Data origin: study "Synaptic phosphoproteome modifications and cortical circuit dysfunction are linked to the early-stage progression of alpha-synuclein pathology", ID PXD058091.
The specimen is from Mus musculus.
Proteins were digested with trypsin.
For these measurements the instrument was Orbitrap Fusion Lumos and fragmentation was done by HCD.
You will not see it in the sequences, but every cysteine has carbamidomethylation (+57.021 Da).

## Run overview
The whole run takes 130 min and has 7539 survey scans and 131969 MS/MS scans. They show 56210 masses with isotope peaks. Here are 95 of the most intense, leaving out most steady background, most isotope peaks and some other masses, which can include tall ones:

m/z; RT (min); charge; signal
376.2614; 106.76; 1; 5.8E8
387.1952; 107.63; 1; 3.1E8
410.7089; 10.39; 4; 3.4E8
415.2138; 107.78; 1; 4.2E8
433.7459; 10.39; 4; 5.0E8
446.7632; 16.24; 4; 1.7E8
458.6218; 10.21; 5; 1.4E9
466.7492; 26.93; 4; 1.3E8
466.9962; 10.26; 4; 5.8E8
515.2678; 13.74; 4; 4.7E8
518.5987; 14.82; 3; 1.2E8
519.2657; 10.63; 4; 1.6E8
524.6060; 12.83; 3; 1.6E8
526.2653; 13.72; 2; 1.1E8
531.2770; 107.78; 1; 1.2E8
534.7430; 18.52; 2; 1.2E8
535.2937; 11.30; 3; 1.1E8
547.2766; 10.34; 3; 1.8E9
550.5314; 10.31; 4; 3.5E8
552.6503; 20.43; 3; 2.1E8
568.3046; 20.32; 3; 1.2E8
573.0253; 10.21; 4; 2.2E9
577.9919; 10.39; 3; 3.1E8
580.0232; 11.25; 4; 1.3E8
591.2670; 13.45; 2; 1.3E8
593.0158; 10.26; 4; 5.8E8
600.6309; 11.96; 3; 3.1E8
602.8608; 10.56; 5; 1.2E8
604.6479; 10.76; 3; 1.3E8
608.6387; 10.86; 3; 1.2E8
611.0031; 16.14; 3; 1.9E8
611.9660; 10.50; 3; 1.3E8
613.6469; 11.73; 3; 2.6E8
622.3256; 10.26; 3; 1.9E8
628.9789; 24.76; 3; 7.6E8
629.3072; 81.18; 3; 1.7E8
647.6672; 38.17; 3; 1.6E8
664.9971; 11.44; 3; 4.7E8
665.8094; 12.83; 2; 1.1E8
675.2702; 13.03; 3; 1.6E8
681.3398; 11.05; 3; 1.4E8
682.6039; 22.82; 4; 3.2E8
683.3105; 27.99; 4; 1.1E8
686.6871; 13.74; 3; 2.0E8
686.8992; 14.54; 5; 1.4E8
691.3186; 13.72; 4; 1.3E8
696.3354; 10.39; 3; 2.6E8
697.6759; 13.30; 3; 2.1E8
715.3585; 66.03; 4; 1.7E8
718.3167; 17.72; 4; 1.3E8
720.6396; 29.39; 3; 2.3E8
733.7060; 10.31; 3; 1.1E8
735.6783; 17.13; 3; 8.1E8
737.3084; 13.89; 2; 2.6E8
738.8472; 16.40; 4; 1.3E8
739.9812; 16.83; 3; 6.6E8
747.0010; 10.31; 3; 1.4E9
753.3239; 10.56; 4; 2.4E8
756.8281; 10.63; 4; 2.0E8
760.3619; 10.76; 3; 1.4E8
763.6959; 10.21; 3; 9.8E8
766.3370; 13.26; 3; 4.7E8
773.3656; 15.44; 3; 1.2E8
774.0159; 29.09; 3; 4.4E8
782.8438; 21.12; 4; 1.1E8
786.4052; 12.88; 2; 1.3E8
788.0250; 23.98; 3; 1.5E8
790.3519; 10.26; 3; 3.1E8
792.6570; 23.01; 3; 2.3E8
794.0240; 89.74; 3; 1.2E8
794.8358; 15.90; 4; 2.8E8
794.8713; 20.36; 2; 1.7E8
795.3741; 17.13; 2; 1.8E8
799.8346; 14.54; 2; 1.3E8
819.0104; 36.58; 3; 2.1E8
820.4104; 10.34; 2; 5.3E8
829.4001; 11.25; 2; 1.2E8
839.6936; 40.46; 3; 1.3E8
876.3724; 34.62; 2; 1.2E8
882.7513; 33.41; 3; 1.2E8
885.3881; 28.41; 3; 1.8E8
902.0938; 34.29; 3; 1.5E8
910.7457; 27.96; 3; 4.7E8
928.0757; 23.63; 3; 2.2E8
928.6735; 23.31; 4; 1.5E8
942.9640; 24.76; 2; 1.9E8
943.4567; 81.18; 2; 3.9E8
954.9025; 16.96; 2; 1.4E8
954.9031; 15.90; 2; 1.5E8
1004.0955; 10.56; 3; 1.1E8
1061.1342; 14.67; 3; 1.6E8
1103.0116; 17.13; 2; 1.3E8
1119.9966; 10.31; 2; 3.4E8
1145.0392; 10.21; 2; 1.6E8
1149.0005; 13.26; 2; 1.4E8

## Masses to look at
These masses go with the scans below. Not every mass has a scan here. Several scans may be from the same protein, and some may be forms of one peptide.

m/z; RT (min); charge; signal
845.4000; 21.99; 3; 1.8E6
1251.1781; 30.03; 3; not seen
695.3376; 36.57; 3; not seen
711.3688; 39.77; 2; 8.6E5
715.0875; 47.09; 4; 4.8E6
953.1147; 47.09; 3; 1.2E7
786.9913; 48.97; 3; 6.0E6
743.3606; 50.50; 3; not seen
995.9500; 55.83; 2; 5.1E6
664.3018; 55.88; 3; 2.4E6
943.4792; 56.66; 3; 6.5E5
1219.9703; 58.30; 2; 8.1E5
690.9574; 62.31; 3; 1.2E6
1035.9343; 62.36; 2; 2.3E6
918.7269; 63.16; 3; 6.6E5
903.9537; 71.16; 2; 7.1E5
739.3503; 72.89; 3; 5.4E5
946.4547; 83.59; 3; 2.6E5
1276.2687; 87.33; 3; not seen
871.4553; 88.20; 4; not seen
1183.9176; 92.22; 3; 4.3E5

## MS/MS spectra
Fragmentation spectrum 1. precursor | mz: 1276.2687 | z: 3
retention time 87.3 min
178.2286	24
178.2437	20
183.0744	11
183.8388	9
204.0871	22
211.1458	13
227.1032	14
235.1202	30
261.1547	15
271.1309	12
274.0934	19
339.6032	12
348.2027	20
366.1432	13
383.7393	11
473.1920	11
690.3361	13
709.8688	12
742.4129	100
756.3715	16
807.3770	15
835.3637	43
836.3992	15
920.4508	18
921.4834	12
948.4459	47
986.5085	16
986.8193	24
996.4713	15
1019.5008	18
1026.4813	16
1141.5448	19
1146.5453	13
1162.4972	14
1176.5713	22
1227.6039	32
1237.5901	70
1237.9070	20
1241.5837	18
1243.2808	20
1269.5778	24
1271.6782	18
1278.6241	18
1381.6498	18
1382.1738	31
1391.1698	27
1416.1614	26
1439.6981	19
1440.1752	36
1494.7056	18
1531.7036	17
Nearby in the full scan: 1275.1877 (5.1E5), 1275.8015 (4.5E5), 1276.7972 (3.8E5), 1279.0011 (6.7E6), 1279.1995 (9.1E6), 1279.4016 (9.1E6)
Putative peptide: none found

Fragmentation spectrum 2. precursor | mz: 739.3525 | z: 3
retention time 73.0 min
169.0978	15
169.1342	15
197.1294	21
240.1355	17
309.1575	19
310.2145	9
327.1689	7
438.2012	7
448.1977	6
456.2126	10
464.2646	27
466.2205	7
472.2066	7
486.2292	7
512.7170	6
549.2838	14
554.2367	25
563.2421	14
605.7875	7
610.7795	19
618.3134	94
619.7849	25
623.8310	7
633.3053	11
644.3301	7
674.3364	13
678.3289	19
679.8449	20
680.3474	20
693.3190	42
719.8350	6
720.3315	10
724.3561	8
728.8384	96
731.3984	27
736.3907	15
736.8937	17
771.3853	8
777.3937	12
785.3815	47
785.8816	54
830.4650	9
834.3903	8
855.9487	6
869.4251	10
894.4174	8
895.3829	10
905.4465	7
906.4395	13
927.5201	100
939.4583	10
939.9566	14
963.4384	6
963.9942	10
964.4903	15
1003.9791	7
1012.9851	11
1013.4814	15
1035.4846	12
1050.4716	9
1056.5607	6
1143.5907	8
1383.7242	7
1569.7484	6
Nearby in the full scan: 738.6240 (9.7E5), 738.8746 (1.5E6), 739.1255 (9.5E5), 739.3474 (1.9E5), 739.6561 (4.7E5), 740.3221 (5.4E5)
Putative peptide: ARASLS(ph)DLSSLEEVEGMSVR, tentative / ARAS(ph)LSDLSSLEEVEGMSVR, tentative
The site of the modification is ambiguous.
From: E3 ubiquitin-protein ligase RNF34 (Rnf34, Q99KR6)
Peak labels under the best match:
549.2838,y5
618.3134,y11++
678.3289,y6
720.3315,b13++
777.3937,y7
834.3903,b15++
894.4174,b8
906.4395,y8
963.4384,b9-H2O
1035.4846,y9
1050.4716,b10-H2O

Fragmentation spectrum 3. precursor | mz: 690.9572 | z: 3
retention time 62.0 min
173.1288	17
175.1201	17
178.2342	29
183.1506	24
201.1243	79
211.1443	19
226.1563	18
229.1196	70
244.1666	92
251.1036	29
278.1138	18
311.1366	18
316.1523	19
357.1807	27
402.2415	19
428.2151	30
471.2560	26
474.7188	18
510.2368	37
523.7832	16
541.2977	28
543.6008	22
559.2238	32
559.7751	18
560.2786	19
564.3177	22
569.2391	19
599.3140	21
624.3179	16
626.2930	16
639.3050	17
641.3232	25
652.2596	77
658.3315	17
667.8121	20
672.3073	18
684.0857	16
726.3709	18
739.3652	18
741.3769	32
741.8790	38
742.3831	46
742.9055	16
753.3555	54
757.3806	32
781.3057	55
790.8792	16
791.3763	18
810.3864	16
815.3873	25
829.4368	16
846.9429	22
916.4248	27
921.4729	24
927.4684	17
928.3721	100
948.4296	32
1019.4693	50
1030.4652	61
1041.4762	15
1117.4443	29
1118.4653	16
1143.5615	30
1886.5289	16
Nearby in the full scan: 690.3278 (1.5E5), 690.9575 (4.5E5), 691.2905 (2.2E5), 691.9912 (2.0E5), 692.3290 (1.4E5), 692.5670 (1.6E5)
Putative peptide: VEQALSEVAS(ph)S(ph)LQS(ph)SAPK, good
From: Tetratricopeptide repeat protein 7B (Ttc7b, E9Q6P5)
Peak labels:
201.1243,a2
226.1563,y2-H2O
229.1196,b2
244.1666,y2
316.1523,internal-SEV
357.1807,b3
402.2415,y4
428.2151,b4
471.2560,y5-H3PO4
541.2977,b5
559.2238,y10-H3PO4++
569.2391,y5
599.3140,y6-H3PO4
739.3652,b7-H2O
757.3806,b7
810.3864,y7
927.4684,b9
1117.4443,y10-H3PO4

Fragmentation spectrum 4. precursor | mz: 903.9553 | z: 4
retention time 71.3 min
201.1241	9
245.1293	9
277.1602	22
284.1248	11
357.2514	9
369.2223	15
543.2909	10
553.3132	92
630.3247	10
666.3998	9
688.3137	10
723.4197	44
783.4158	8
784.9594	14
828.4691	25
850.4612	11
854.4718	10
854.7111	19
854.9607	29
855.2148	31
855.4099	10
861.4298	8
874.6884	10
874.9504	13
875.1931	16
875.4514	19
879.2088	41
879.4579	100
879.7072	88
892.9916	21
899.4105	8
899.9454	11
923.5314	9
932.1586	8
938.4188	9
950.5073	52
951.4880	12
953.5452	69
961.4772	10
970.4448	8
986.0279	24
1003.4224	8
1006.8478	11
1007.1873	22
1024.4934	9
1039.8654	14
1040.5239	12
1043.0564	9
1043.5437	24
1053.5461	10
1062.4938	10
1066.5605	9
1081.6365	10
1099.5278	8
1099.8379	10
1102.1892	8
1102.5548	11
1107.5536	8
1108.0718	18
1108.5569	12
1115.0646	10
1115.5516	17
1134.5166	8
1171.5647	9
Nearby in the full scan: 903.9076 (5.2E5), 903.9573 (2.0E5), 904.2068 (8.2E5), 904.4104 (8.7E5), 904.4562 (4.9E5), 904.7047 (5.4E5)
Putative peptide: no peptide assigned

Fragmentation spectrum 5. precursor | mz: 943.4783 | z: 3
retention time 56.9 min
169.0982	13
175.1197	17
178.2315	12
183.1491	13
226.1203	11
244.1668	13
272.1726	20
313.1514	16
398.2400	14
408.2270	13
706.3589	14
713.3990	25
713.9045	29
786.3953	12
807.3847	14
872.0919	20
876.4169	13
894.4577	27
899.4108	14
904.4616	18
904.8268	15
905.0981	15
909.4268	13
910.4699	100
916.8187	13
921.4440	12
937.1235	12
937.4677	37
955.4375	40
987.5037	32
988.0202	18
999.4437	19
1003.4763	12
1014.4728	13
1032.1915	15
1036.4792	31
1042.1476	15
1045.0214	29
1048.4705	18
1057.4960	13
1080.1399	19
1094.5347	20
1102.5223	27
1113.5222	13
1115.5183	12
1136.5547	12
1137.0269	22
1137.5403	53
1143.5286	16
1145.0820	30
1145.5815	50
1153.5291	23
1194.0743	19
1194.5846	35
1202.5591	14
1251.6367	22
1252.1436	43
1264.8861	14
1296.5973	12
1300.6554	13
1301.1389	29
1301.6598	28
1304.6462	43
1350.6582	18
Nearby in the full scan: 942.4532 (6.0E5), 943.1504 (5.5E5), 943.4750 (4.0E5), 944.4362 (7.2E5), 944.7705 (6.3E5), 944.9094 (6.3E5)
Putative peptide: KVNVTVDYIRPAS(ph)PATETVPAFSER picked at isotope +1, tentative
From: Staphylococcal nuclease domain-containing protein 1 (Snd1, Q78PY7), if the peptide is right
Peak labels:
175.1197,y1
706.3589,y6
713.3990,b13-H3PO4++
713.9045,b13-H3PO4++ isotope
910.4699,prec-H3PO4+++
937.1235,prec-H2O+++
937.4677,prec-NH3+++
987.5037,y18-H3PO4++
1003.4763,b18-NH3++
1036.4792,y18++
1045.0214,y19-H3PO4++
1094.5347,y20-H3PO4++
1136.5547,y10
1143.5286,y20++
1145.0820,y21-H3PO4++
1145.5815,b21++
1194.0743,y21++
1194.5846,y21++ isotope
1251.6367,y23-H3PO4++
1252.1436,y23-H3PO4++ isotope
1304.6462,y12

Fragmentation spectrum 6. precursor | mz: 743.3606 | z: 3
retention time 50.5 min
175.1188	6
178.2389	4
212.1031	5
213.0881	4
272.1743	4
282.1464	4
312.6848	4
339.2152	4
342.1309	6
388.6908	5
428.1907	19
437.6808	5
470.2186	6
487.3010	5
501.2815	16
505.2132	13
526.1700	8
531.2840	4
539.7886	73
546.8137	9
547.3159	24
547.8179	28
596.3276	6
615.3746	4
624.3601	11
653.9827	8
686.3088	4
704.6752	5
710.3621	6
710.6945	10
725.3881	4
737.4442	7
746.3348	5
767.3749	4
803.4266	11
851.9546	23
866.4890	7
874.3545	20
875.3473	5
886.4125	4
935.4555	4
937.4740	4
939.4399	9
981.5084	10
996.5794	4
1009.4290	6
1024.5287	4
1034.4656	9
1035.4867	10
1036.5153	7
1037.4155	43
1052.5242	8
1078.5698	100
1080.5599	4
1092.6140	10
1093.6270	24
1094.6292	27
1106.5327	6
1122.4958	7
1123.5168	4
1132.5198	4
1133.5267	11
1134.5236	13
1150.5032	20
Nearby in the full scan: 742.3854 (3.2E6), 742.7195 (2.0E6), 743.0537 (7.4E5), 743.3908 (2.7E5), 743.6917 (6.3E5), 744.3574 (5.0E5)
Putative peptide: DRSS(ph)PPPGYIPDELHQIAR, good / DRS(ph)SPPPGYIPDELHQIAR, speculative
The site of the modification is ambiguous.
From: mitogen-activated protein kinase kinase kinase (Map3k2, G5E8L8)
Peak labels under the best match:
175.1188,y1
213.0881,internal-PD
312.6848,y5++
342.1309,internal-PDE
388.6908,b8-H3PO4++
428.1907,b4-H3PO4
437.6808,b8++
470.2186,b9-H3PO4++
487.3010,y4
526.1700,b4
539.7886,y9++
596.3276,y10++
624.3601,y5
710.6945,prec-H3PO4+++
737.4442,y6
803.4266,y14++
851.9546,y15++
866.4890,y7
874.3545,b8
935.4555,y16++
939.4399,b9-H3PO4
981.5084,y8
1037.4155,b9
1052.5242,b10-H3PO4
1078.5698,y9
1150.5032,b10

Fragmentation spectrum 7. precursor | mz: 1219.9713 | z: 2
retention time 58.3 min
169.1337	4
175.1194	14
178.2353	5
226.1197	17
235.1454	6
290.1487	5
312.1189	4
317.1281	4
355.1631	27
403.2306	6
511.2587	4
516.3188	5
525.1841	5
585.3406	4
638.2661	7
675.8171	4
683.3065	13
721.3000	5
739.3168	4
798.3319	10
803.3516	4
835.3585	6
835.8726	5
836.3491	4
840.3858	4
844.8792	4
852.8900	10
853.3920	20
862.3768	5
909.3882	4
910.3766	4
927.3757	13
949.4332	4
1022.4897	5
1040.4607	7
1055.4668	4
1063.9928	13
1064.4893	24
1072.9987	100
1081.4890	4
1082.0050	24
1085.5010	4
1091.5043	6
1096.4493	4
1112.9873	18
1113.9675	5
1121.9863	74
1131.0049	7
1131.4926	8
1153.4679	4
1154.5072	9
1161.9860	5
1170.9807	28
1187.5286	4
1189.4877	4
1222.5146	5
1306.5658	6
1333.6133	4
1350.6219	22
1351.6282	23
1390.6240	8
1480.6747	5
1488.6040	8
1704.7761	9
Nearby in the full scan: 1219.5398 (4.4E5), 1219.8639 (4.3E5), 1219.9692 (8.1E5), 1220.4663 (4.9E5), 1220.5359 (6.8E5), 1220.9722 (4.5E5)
Putative peptide: SCYNLTNPSDS(ph)GRGS(ph)S(ph)LLDR, fair / SCYNLTNPS(ph)DSGRGS(ph)S(ph)LLDR, speculative
The site of the modification is ambiguous.
From: Tetratricopeptide repeat protein 7B (Ttc7b, E9Q6P5)
Peak labels under the best match:
175.1194,y1
290.1487,y2
403.2306,y3
516.3188,y4
525.1841,b4
585.3406,y5-H3PO4
638.2661,b5
683.3065,y5
721.3000,b6-H2O
739.3168,b6
835.3585,b7-H2O
1022.4897,y9-H3PO4
1096.4493,y18++
1170.9807,prec-H3PO4++
1189.4877,y10-H3PO4
1488.6040,y13-H3PO4

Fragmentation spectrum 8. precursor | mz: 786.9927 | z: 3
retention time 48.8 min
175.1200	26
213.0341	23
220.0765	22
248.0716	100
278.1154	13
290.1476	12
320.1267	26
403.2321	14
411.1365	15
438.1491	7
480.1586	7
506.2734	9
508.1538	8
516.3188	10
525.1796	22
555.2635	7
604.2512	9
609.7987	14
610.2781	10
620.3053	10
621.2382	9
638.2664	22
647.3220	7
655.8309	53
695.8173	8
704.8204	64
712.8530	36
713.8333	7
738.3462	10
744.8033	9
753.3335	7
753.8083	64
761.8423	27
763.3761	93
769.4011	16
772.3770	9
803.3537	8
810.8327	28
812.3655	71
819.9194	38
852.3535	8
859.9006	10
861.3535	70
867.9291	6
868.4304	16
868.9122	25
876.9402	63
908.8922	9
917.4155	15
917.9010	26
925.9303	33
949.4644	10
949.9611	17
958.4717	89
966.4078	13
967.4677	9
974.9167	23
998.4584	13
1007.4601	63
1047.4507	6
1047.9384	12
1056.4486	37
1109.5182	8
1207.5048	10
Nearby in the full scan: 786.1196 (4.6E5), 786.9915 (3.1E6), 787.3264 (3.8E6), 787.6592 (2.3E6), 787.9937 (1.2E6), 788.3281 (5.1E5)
Putative peptide: SCYNLTNPSDSGRGS(ph)S(ph)LLDR, tentative / SCYNLTNPSDS(ph)GRGS(ph)SLLDR, speculative / SCYNLTNPSDS(ph)GRGSS(ph)LLDR, speculative
The site of the modification is ambiguous.
From: Tetratricopeptide repeat protein 7B (Ttc7b, E9Q6P5)
Peak labels under the best match:
175.1200,y1
220.0765,a2
248.0716,b2
278.1154,internal-YN
290.1476,y2
403.2321,y3
411.1365,b3
438.1491,internal-CYN
508.1538,b4-NH3
516.3188,y4
525.1796,b4
555.2635,y10-H3PO4++
604.2512,y10++
621.2382,b5-NH3
638.2664,b5
704.8204,y13-H3PO4++
744.8033,y13-H2O++
753.8083,y13++
761.8423,y14-H3PO4++
810.8327,y14++
812.3655,y15-H3PO4++
852.3535,y15-H2O++
861.3535,y15++
868.9122,y16-H3PO4++
908.8922,y16-H2O++
917.9010,y16++
925.9303,y17-H3PO4++
966.4078,y17-NH3++
974.9167,y17++
1007.4601,y18-H3PO4++
1047.4507,y18-H2O++
1047.9384,y18-NH3++
1056.4486,y18++
1109.5182,y10-H3PO4
1207.5048,y10

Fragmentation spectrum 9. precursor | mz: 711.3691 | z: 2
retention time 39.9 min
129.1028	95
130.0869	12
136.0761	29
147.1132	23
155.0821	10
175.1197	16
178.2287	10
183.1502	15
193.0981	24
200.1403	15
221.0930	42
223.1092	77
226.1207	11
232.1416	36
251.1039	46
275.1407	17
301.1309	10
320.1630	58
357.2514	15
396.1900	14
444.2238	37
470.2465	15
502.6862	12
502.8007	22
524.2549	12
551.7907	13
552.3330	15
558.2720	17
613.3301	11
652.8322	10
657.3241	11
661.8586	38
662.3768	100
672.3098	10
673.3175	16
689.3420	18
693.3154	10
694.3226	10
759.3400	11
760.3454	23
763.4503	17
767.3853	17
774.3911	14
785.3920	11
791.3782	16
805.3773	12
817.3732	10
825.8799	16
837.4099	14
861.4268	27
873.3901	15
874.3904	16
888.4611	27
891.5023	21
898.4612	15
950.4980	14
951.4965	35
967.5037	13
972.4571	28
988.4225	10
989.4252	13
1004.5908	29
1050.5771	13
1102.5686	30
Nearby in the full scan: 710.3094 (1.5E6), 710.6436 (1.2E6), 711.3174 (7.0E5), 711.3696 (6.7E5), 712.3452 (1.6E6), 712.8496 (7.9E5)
Putative peptide: GYVLQSHIS(ph)PLK, firm
From: Disks large homolog 2 (Dlg2, Q91XM9)
Peak labels:
129.1028,y1-H2O
130.0869,y1-NH3
136.0761,imm. Y
147.1132,y1
193.0981,a2
221.0930,b2
320.1630,b3
357.2514,y3
502.8007,y9-H3PO4++
524.2549,y4
551.7907,y9++
552.3330,y10-H3PO4++
662.3768,prec-H3PO4++
763.4503,y7-H3PO4
767.3853,b7-H2O
774.3911,y6
785.3920,b7
861.4268,y7
891.5023,y8-H3PO4
967.5037,b9-H3PO4
972.4571,y8-NH3
1004.5908,y9-H3PO4
1102.5686,y9

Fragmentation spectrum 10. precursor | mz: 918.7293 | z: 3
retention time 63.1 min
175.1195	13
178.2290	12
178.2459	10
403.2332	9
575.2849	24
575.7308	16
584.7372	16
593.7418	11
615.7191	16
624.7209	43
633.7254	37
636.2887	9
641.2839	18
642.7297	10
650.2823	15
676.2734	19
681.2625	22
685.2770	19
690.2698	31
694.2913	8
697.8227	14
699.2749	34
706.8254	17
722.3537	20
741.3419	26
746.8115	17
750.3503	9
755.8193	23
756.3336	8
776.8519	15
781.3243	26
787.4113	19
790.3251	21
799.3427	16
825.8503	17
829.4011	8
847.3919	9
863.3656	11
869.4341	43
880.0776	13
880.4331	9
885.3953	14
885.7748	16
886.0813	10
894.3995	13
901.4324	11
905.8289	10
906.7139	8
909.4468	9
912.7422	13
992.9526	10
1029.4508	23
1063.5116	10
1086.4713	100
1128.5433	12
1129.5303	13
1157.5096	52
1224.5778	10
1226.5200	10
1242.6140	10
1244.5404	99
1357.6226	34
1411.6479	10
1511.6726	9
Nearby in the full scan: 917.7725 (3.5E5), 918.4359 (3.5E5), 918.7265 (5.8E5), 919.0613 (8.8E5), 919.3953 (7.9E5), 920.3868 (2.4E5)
Putative peptide: ESDRSHSGSS(ph)SSLLSAGCFFGDEVR, speculative / ES(ph)DRSHSGSSSSLLSAGCFFGDEVR, speculative / ESDRSHSGSSS(ph)SLLSAGCFFGDEVR, speculative / ESDRS(ph)HSGSSSSLLSAGCFFGDEVR, speculative
The site of the modification is ambiguous.
From: Tectonin beta-propeller repeat-containing protein 1 (Tecpr1, Q80VP0), if the peptide is right
Peak labels under the best match:
175.1195,y1
403.2332,y3
575.2849,y5
593.7418,b12-H3PO4++
633.7254,b12-H2O++
642.7297,b12++
650.2823,b13-H3PO4++
690.2698,b13-H2O++
694.2913,b6-H2O
699.2749,b13++
706.8254,b14-H3PO4++
722.3537,y6
746.8115,b14-H2O++
750.3503,b15-H3PO4++
755.8193,b14++
781.3243,b7-H2O
790.3251,b15-H2O++
799.3427,b7
825.8503,b16-H2O++
863.3656,b17++
869.4341,y7
886.0813,prec-H3PO4+++
894.3995,b18-H3PO4++
1029.4508,y8
1086.4713,y9
1157.5096,y10
1226.5200,y11-H2O
1244.5404,y11
1357.6226,y12

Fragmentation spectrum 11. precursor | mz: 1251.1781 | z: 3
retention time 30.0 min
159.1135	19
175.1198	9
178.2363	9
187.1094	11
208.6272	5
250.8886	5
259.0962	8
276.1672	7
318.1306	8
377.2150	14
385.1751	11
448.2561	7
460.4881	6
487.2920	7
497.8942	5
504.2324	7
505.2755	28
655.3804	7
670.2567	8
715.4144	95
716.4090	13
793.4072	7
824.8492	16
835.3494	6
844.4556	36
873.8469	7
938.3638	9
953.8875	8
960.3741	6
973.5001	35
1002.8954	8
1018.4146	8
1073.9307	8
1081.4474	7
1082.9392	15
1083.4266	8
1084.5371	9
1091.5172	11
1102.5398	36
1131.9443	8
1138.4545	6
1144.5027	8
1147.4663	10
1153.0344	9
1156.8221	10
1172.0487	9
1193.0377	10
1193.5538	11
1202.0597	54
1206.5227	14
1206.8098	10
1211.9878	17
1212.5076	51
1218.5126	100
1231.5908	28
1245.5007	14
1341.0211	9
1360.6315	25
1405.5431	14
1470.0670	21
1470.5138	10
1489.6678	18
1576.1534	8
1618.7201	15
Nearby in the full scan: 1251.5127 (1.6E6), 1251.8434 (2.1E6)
Putative peptide: SVSETSEDKKDEES(ph)DEEEEEEEEEEPLGATTR, fair / SVSETS(ph)EDKKDEESDEEEEEEEEEEPLGATTR, speculative
The site of the modification is ambiguous.
From: Biorientation of chromosomes in cell division protein 1-like 1 (Bod1l, E9Q6J5)
Peak labels under the best match:
159.1135,a2
175.1198,y1
187.1094,b2
259.0962,internal-EE
276.1672,y2
318.1306,internal-SET
377.2150,y3
385.1751,b4-H2O
448.2561,y4
504.2324,b5
505.2755,y5
715.4144,y7
824.8492,b15-H3PO4++
835.3494,b8
844.4556,y8
873.8469,b15++
938.3638,b16++
953.8875,b17-H3PO4++
973.5001,y9
1002.8954,b17++
1018.4146,b18-H3PO4++
1082.9392,b19-H3PO4++
1084.5371,y10-H2O
1091.5172,b10
1102.5398,y10
1131.9443,b19++
1147.4663,b20-H3PO4++
1211.9878,b21-H3PO4++
1218.5126,prec-H3PO4+++
1231.5908,y11
1245.5007,prec-NH3+++
1341.0211,b23-H3PO4++
1360.6315,y12
1405.5431,b24-H3PO4++
1470.0670,b25-H3PO4++
1489.6678,y13
1618.7201,y14

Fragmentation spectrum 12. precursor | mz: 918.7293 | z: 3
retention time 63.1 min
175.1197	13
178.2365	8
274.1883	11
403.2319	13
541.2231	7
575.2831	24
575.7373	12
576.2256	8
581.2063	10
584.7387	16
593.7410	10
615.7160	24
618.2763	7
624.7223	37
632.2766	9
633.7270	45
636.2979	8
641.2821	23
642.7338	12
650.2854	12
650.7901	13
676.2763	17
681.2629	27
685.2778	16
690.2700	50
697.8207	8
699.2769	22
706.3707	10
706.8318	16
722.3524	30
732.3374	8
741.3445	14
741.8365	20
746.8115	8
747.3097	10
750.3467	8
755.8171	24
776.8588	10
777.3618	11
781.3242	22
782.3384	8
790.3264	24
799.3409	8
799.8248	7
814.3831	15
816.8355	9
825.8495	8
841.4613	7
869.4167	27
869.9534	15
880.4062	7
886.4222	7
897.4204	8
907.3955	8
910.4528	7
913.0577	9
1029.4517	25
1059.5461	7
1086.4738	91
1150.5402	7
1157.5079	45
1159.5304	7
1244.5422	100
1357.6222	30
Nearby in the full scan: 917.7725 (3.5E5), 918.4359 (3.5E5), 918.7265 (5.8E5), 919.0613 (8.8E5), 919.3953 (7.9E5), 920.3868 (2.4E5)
Putative peptide: ES(ph)DRSHSGSSSSLLSAGCFFGDEVR, speculative / ESDRS(ph)HSGSSSSLLSAGCFFGDEVR, speculative / ESDRSHSGSS(ph)SSLLSAGCFFGDEVR, speculative / ESDRSHSGSSS(ph)SLLSAGCFFGDEVR, speculative
The site of the modification is ambiguous.
From: Tectonin beta-propeller repeat-containing protein 1 (Tecpr1, Q80VP0), if the peptide is right
Peak labels under the best match:
175.1197,y1
274.1883,y2
403.2319,y3
575.2831,y5
593.7410,b12-H3PO4++
633.7270,b12-H2O++
642.7338,b12++
650.2854,b13-H3PO4++
650.7901,b13-H3PO4++ isotope
690.2700,b13-H2O++
699.2769,b13++
706.8318,b14-H3PO4++
722.3524,y6
746.8115,b14-H2O++
747.3097,b14-NH3++
750.3467,b15-H3PO4++
755.8171,b14++
781.3242,b7-H3PO4
790.3264,b15-H2O++
799.3409,b15++
814.3831,b17-H3PO4++
825.8495,b16-H2O++
869.4167,y7
913.0577,prec-NH3+++
1029.4517,y8
1086.4738,y9
1157.5079,y10
1244.5422,y11
1357.6222,y12

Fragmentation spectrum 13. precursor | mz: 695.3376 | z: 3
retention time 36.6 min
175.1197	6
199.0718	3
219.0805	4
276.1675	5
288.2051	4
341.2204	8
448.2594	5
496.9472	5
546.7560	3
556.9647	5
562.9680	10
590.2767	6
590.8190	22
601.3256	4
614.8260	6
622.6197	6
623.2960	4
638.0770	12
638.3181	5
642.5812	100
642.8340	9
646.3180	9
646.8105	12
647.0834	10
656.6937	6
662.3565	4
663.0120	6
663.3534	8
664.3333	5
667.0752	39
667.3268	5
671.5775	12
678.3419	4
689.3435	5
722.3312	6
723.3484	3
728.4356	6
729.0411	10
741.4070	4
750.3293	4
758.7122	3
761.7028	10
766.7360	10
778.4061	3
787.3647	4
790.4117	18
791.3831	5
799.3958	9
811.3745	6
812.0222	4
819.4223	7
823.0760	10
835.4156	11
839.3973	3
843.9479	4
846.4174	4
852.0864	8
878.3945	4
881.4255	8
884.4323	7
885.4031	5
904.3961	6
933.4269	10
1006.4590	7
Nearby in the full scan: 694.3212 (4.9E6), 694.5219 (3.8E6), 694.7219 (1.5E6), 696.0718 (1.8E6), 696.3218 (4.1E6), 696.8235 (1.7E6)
Putative peptide: none found

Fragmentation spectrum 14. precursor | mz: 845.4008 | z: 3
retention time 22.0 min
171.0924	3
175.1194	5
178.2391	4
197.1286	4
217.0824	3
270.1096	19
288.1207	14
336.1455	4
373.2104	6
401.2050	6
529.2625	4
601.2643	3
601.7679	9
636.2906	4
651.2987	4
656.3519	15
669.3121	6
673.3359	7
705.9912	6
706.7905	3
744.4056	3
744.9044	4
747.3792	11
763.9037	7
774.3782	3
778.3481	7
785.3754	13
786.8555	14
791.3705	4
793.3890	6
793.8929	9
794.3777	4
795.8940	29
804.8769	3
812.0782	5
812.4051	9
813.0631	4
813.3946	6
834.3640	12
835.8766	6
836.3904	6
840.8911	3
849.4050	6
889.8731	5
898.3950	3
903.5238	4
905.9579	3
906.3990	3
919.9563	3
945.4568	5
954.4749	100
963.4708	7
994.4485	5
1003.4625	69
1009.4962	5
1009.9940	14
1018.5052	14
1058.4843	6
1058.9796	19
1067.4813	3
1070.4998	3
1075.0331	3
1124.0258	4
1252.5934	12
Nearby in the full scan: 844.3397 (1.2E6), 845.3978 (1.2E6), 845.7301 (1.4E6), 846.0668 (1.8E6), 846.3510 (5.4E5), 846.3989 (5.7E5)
Putative peptide: ASEIQPLQGTSENREAS(ph)PAGGAQR, fair
From: Isoform 2 of Major facilitator superfamily domain-containing protein 6 (Mfsd6, Q8CBH5-2) (or a close relative), if the peptide is right
Peak labels:
175.1194,y1
217.0824,internal-SE
270.1096,b3-H2O
288.1207,b3
373.2104,a4
401.2050,b4
529.2625,b5
656.3519,y7
747.3792,b14-H2O++
785.3754,y16-H3PO4++
834.3640,y16++
849.4050,y17-H3PO4++
889.8731,y17-NH3++
898.3950,y17++
905.9579,y18-H3PO4++
954.4749,y19-H3PO4++
994.4485,y19-H2O++
1003.4625,y19++
1018.5052,y20-H3PO4++
1058.4843,y20-H2O++
1058.9796,y20-NH3++
1067.4813,y20++
1075.0331,y21-H3PO4++
1124.0258,y21++

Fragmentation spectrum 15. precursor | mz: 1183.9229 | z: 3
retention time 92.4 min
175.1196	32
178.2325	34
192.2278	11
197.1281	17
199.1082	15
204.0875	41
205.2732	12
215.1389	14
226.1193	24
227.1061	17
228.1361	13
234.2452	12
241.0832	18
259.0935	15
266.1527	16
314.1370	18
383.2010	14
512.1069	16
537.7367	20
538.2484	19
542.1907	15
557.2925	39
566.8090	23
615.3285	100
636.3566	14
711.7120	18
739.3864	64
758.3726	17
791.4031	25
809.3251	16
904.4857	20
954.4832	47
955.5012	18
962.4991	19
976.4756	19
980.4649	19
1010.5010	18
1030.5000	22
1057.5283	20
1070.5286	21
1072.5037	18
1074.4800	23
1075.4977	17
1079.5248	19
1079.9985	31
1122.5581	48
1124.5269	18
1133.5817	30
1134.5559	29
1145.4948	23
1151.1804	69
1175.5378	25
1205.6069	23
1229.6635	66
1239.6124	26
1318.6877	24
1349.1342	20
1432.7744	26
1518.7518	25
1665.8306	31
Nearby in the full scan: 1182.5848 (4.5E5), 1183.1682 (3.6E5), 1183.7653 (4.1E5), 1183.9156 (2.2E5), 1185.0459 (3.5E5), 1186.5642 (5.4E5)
Putative peptide: KILDPNSGEPAPVLSS(ph)PTPTDLSTFLSFPSPEK picked at isotope +1, tentative / KILDPNSGEPAPVLSSPT(ph)PTDLSTFLSFPSPEK picked at isotope +1, speculative / KILDPNSGEPAPVLS(ph)SPTPTDLSTFLSFPSPEK picked at isotope +1, speculative
The site of the modification is ambiguous.
From: Ran GTPase-activating protein 1 (Rangap1, P46061)
Peak labels under the best match:
557.2925,y5
791.4031,y7
904.4857,y8
954.4832,b9
1010.5010,y19-H3PO4++
1122.5581,b11
1134.5559,y10-H2O
1239.6124,y11
1318.6877,b13
1665.8306,y15

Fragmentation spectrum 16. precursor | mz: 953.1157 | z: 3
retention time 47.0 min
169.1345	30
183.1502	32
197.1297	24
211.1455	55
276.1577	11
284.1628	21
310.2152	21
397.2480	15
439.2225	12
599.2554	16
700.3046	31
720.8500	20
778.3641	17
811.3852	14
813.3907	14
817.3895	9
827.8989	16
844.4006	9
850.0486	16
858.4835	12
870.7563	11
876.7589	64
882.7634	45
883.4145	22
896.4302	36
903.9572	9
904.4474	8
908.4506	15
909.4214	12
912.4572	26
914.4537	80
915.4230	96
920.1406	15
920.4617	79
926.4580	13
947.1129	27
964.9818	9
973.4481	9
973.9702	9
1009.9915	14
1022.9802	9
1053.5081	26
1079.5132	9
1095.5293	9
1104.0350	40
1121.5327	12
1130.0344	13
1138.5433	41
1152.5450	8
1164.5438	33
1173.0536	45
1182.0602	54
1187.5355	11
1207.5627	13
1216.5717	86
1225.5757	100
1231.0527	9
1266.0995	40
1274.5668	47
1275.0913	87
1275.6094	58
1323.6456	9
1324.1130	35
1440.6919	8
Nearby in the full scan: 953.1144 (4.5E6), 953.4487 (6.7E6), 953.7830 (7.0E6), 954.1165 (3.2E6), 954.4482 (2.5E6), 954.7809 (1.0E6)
Putative peptide: LPVSSS(ph)TSNLHVDREQDVITCYEK, good / LPVSSST(ph)SNLHVDREQDVITCYEK, speculative
The site of the modification is ambiguous.
From: Tetratricopeptide repeat protein 7B (Ttc7b, E9Q6P5)
Peak labels under the best match:
169.1345,internal-PV-CO
183.1502,a2
197.1297,internal-PV
211.1455,b2
276.1577,y2
284.1628,internal-PVS
310.2152,b3
397.2480,b4
439.2225,y3
599.2554,y4
700.3046,y5
720.8500,y11++
778.3641,y12++
813.3907,y6
827.8989,y13++
850.0486,y21+++
896.4302,y14++
912.4572,y7
915.4230,y23+++
920.4617,prec-H3PO4+++
947.1129,prec-H2O+++
973.4481,b17++
1009.9915,y16++
1022.9802,b18++
1053.5081,y17++
1079.5132,b19++
1095.5293,y18-NH3++
1104.0350,y18++
1121.5327,b20-NH3++
1138.5433,y19-H3PO4++
1182.0602,y20-H3PO4++
1187.5355,y19++
1225.5757,y21-H3PO4++
1231.0527,y20++
1274.5668,y21++
1323.6456,y23-H3PO4++
1324.1130,y22++
1440.6919,y11

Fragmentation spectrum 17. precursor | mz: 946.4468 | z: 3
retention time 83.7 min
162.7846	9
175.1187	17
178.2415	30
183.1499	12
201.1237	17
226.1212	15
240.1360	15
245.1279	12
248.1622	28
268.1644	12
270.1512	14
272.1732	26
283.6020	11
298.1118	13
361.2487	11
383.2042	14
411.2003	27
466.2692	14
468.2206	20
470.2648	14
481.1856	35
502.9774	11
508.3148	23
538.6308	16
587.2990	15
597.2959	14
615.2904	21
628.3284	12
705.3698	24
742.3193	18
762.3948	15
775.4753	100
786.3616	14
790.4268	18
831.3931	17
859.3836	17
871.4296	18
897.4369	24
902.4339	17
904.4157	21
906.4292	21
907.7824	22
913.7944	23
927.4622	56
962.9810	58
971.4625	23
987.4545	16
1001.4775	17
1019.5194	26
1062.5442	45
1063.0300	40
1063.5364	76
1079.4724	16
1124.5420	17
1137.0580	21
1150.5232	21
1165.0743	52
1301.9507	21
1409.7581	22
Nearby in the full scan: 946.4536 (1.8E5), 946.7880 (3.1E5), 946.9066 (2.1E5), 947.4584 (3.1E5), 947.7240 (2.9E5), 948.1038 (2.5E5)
Putative peptide: GNS(ph)GLGFSIAGGTDNPHIGDDPGIFITK, firm
From: Disks large homolog 2 (Dlg2, Q91XM9)
Peak labels:
201.1237,internal-SI
248.1622,y2
268.1644,internal-PGI
298.1118,b4-H3PO4
361.2487,y3
411.2003,b5-H3PO4
468.2206,b6-H3PO4
508.3148,y4
615.2904,b7-H3PO4
705.3698,y13++
762.3948,y14++
775.4753,y7
913.7944,prec-H3PO4+++
927.4622,y18++
962.9810,y19++
1019.5194,y20++
1062.5442,y10
1063.0300,y21++
1063.5364,y21++ isotope
1165.0743,y23++
1409.7581,y13

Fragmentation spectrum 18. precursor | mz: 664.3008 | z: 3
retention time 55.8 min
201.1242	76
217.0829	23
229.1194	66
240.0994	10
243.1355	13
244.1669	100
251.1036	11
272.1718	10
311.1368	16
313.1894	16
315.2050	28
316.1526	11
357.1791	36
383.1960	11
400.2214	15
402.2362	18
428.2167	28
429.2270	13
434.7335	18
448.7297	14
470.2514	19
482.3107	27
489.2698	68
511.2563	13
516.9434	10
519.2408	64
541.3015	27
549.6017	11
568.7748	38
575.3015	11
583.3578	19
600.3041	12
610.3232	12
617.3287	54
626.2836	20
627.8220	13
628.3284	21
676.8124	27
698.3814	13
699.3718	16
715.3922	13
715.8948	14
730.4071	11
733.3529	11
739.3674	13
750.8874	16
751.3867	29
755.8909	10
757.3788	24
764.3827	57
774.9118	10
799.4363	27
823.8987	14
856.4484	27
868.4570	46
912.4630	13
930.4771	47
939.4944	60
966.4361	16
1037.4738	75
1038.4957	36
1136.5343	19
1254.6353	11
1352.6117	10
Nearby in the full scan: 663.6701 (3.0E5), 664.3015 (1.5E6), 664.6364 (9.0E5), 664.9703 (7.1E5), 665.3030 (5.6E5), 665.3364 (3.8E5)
Relative to scan 3, the neutral mass is about 79.97 Da lighter. Shared peaks include scan 3's b2, b3, b4, b5, b7, y2 and y4. Shifted by that mass: scan 3's y5 to 489.2698, y7 to 730.4071.
Putative peptide: VEQALSEVAS(ph)S(ph)LQSSAPK, firm
From: Tetratricopeptide repeat protein 7B (Ttc7b, E9Q6P5)
Peak labels:
201.1242,a2
217.0829,internal-SE
229.1194,b2
244.1669,y2
313.1894,internal-QAL
315.2050,y3
316.1526,internal-SEV
357.1791,b3
400.2214,y8-H3PO4++
402.2362,y4
428.2167,b4
489.2698,y5
519.2408,y10-H3PO4++
541.3015,b5
568.7748,y11-H3PO4++
600.3041,y6-NH3
610.3232,b6-H2O
617.3287,y6
628.3284,b6
676.8124,y13-H3PO4++
730.4071,y7
733.3529,y14-H3PO4++
739.3674,b7-H2O
757.3788,b7
799.4363,y8-H3PO4
856.4484,b8
966.4361,y9-H3PO4
1037.4738,y10-H3PO4
1136.5343,y11-H3PO4
1352.6117,y13-H3PO4

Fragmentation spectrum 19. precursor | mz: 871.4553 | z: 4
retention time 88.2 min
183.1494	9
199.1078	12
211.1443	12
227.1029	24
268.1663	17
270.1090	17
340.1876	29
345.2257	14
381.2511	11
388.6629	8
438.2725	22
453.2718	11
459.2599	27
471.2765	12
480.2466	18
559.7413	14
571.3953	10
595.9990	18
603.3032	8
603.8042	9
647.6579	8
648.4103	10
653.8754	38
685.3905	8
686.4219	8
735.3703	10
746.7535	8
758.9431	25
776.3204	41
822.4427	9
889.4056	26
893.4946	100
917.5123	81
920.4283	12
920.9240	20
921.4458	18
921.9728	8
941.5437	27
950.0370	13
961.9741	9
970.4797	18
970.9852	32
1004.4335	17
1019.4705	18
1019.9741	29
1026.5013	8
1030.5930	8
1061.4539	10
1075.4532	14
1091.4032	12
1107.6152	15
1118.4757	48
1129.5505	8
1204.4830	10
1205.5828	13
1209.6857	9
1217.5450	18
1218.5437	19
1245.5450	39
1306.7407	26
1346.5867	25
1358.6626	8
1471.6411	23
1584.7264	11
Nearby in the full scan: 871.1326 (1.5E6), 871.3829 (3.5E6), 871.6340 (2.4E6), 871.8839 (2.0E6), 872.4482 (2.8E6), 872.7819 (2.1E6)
Putative peptide: none found

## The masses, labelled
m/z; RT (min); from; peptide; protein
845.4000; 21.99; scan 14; ASEIQPLQGTSENREAS(ph)PAGGAQR (uncertain); Mfsd6 (or a close relative), if the peptide is right
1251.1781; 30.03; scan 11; SVSETSEDKKDEES(ph)DEEEEEEEEEEPLGATTR (site uncertain); Bod1l
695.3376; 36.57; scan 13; no label; -
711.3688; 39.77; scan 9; GYVLQSHIS(ph)PLK; Dlg2
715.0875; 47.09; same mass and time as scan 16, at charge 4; LPVSSS(ph)TSNLHVDREQDVITCYEK (site uncertain); Ttc7b
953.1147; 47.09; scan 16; LPVSSS(ph)TSNLHVDREQDVITCYEK (site uncertain); Ttc7b
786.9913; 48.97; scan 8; SCYNLTNPSDSGRGS(ph)S(ph)LLDR (site uncertain); Ttc7b
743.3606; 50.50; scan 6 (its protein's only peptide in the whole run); DRSS(ph)PPPGYIPDELHQIAR (site uncertain); Map3k2 (rests on one peptide)
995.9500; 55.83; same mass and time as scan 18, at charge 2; VEQALSEVAS(ph)S(ph)LQSSAPK; Ttc7b
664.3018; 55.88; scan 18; VEQALSEVAS(ph)S(ph)LQSSAPK; Ttc7b
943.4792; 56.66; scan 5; KVNVTVDYIRPAS(ph)PATETVPAFSER picked at isotope +1 (only a guess); Snd1, if the peptide is right
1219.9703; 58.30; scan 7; SCYNLTNPSDS(ph)GRGS(ph)S(ph)LLDR (site uncertain); Ttc7b
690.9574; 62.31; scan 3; VEQALSEVAS(ph)S(ph)LQS(ph)SAPK; Ttc7b
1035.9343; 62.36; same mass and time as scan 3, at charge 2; VEQALSEVAS(ph)S(ph)LQS(ph)SAPK; Ttc7b
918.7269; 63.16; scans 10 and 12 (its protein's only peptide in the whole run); ES(ph)DRSHSGSSSSLLSAGCFFGDEVR (only a guess); Tecpr1, if the peptide is right (rests on one peptide)
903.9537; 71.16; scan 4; no label; -
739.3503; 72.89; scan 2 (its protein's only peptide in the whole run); ARASLS(ph)DLSSLEEVEGMSVR (site uncertain); Rnf34 (rests on one peptide)
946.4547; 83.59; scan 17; GNS(ph)GLGFSIAGGTDNPHIGDDPGIFITK; Dlg2
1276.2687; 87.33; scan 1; no label; -
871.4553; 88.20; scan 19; no label; -
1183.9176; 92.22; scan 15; KILDPNSGEPAPVLSS(ph)PTPTDLSTFLSFPSPEK picked at isotope +1 (site uncertain); Rangap1

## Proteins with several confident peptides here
- Scans 3, 7, 8, 16 and 18: 3 peptides of Tetratricopeptide repeat protein 7B (Ttc7b, E9Q6P5). These scans cover residues 155-178, 615-634 and 668-685 of its 843 residues.
- Scans 9 and 17: 2 peptides of Disks large homolog 2 (Dlg2, Q91XM9). These scans cover residues 57-68 and 104-131 of its 852 residues.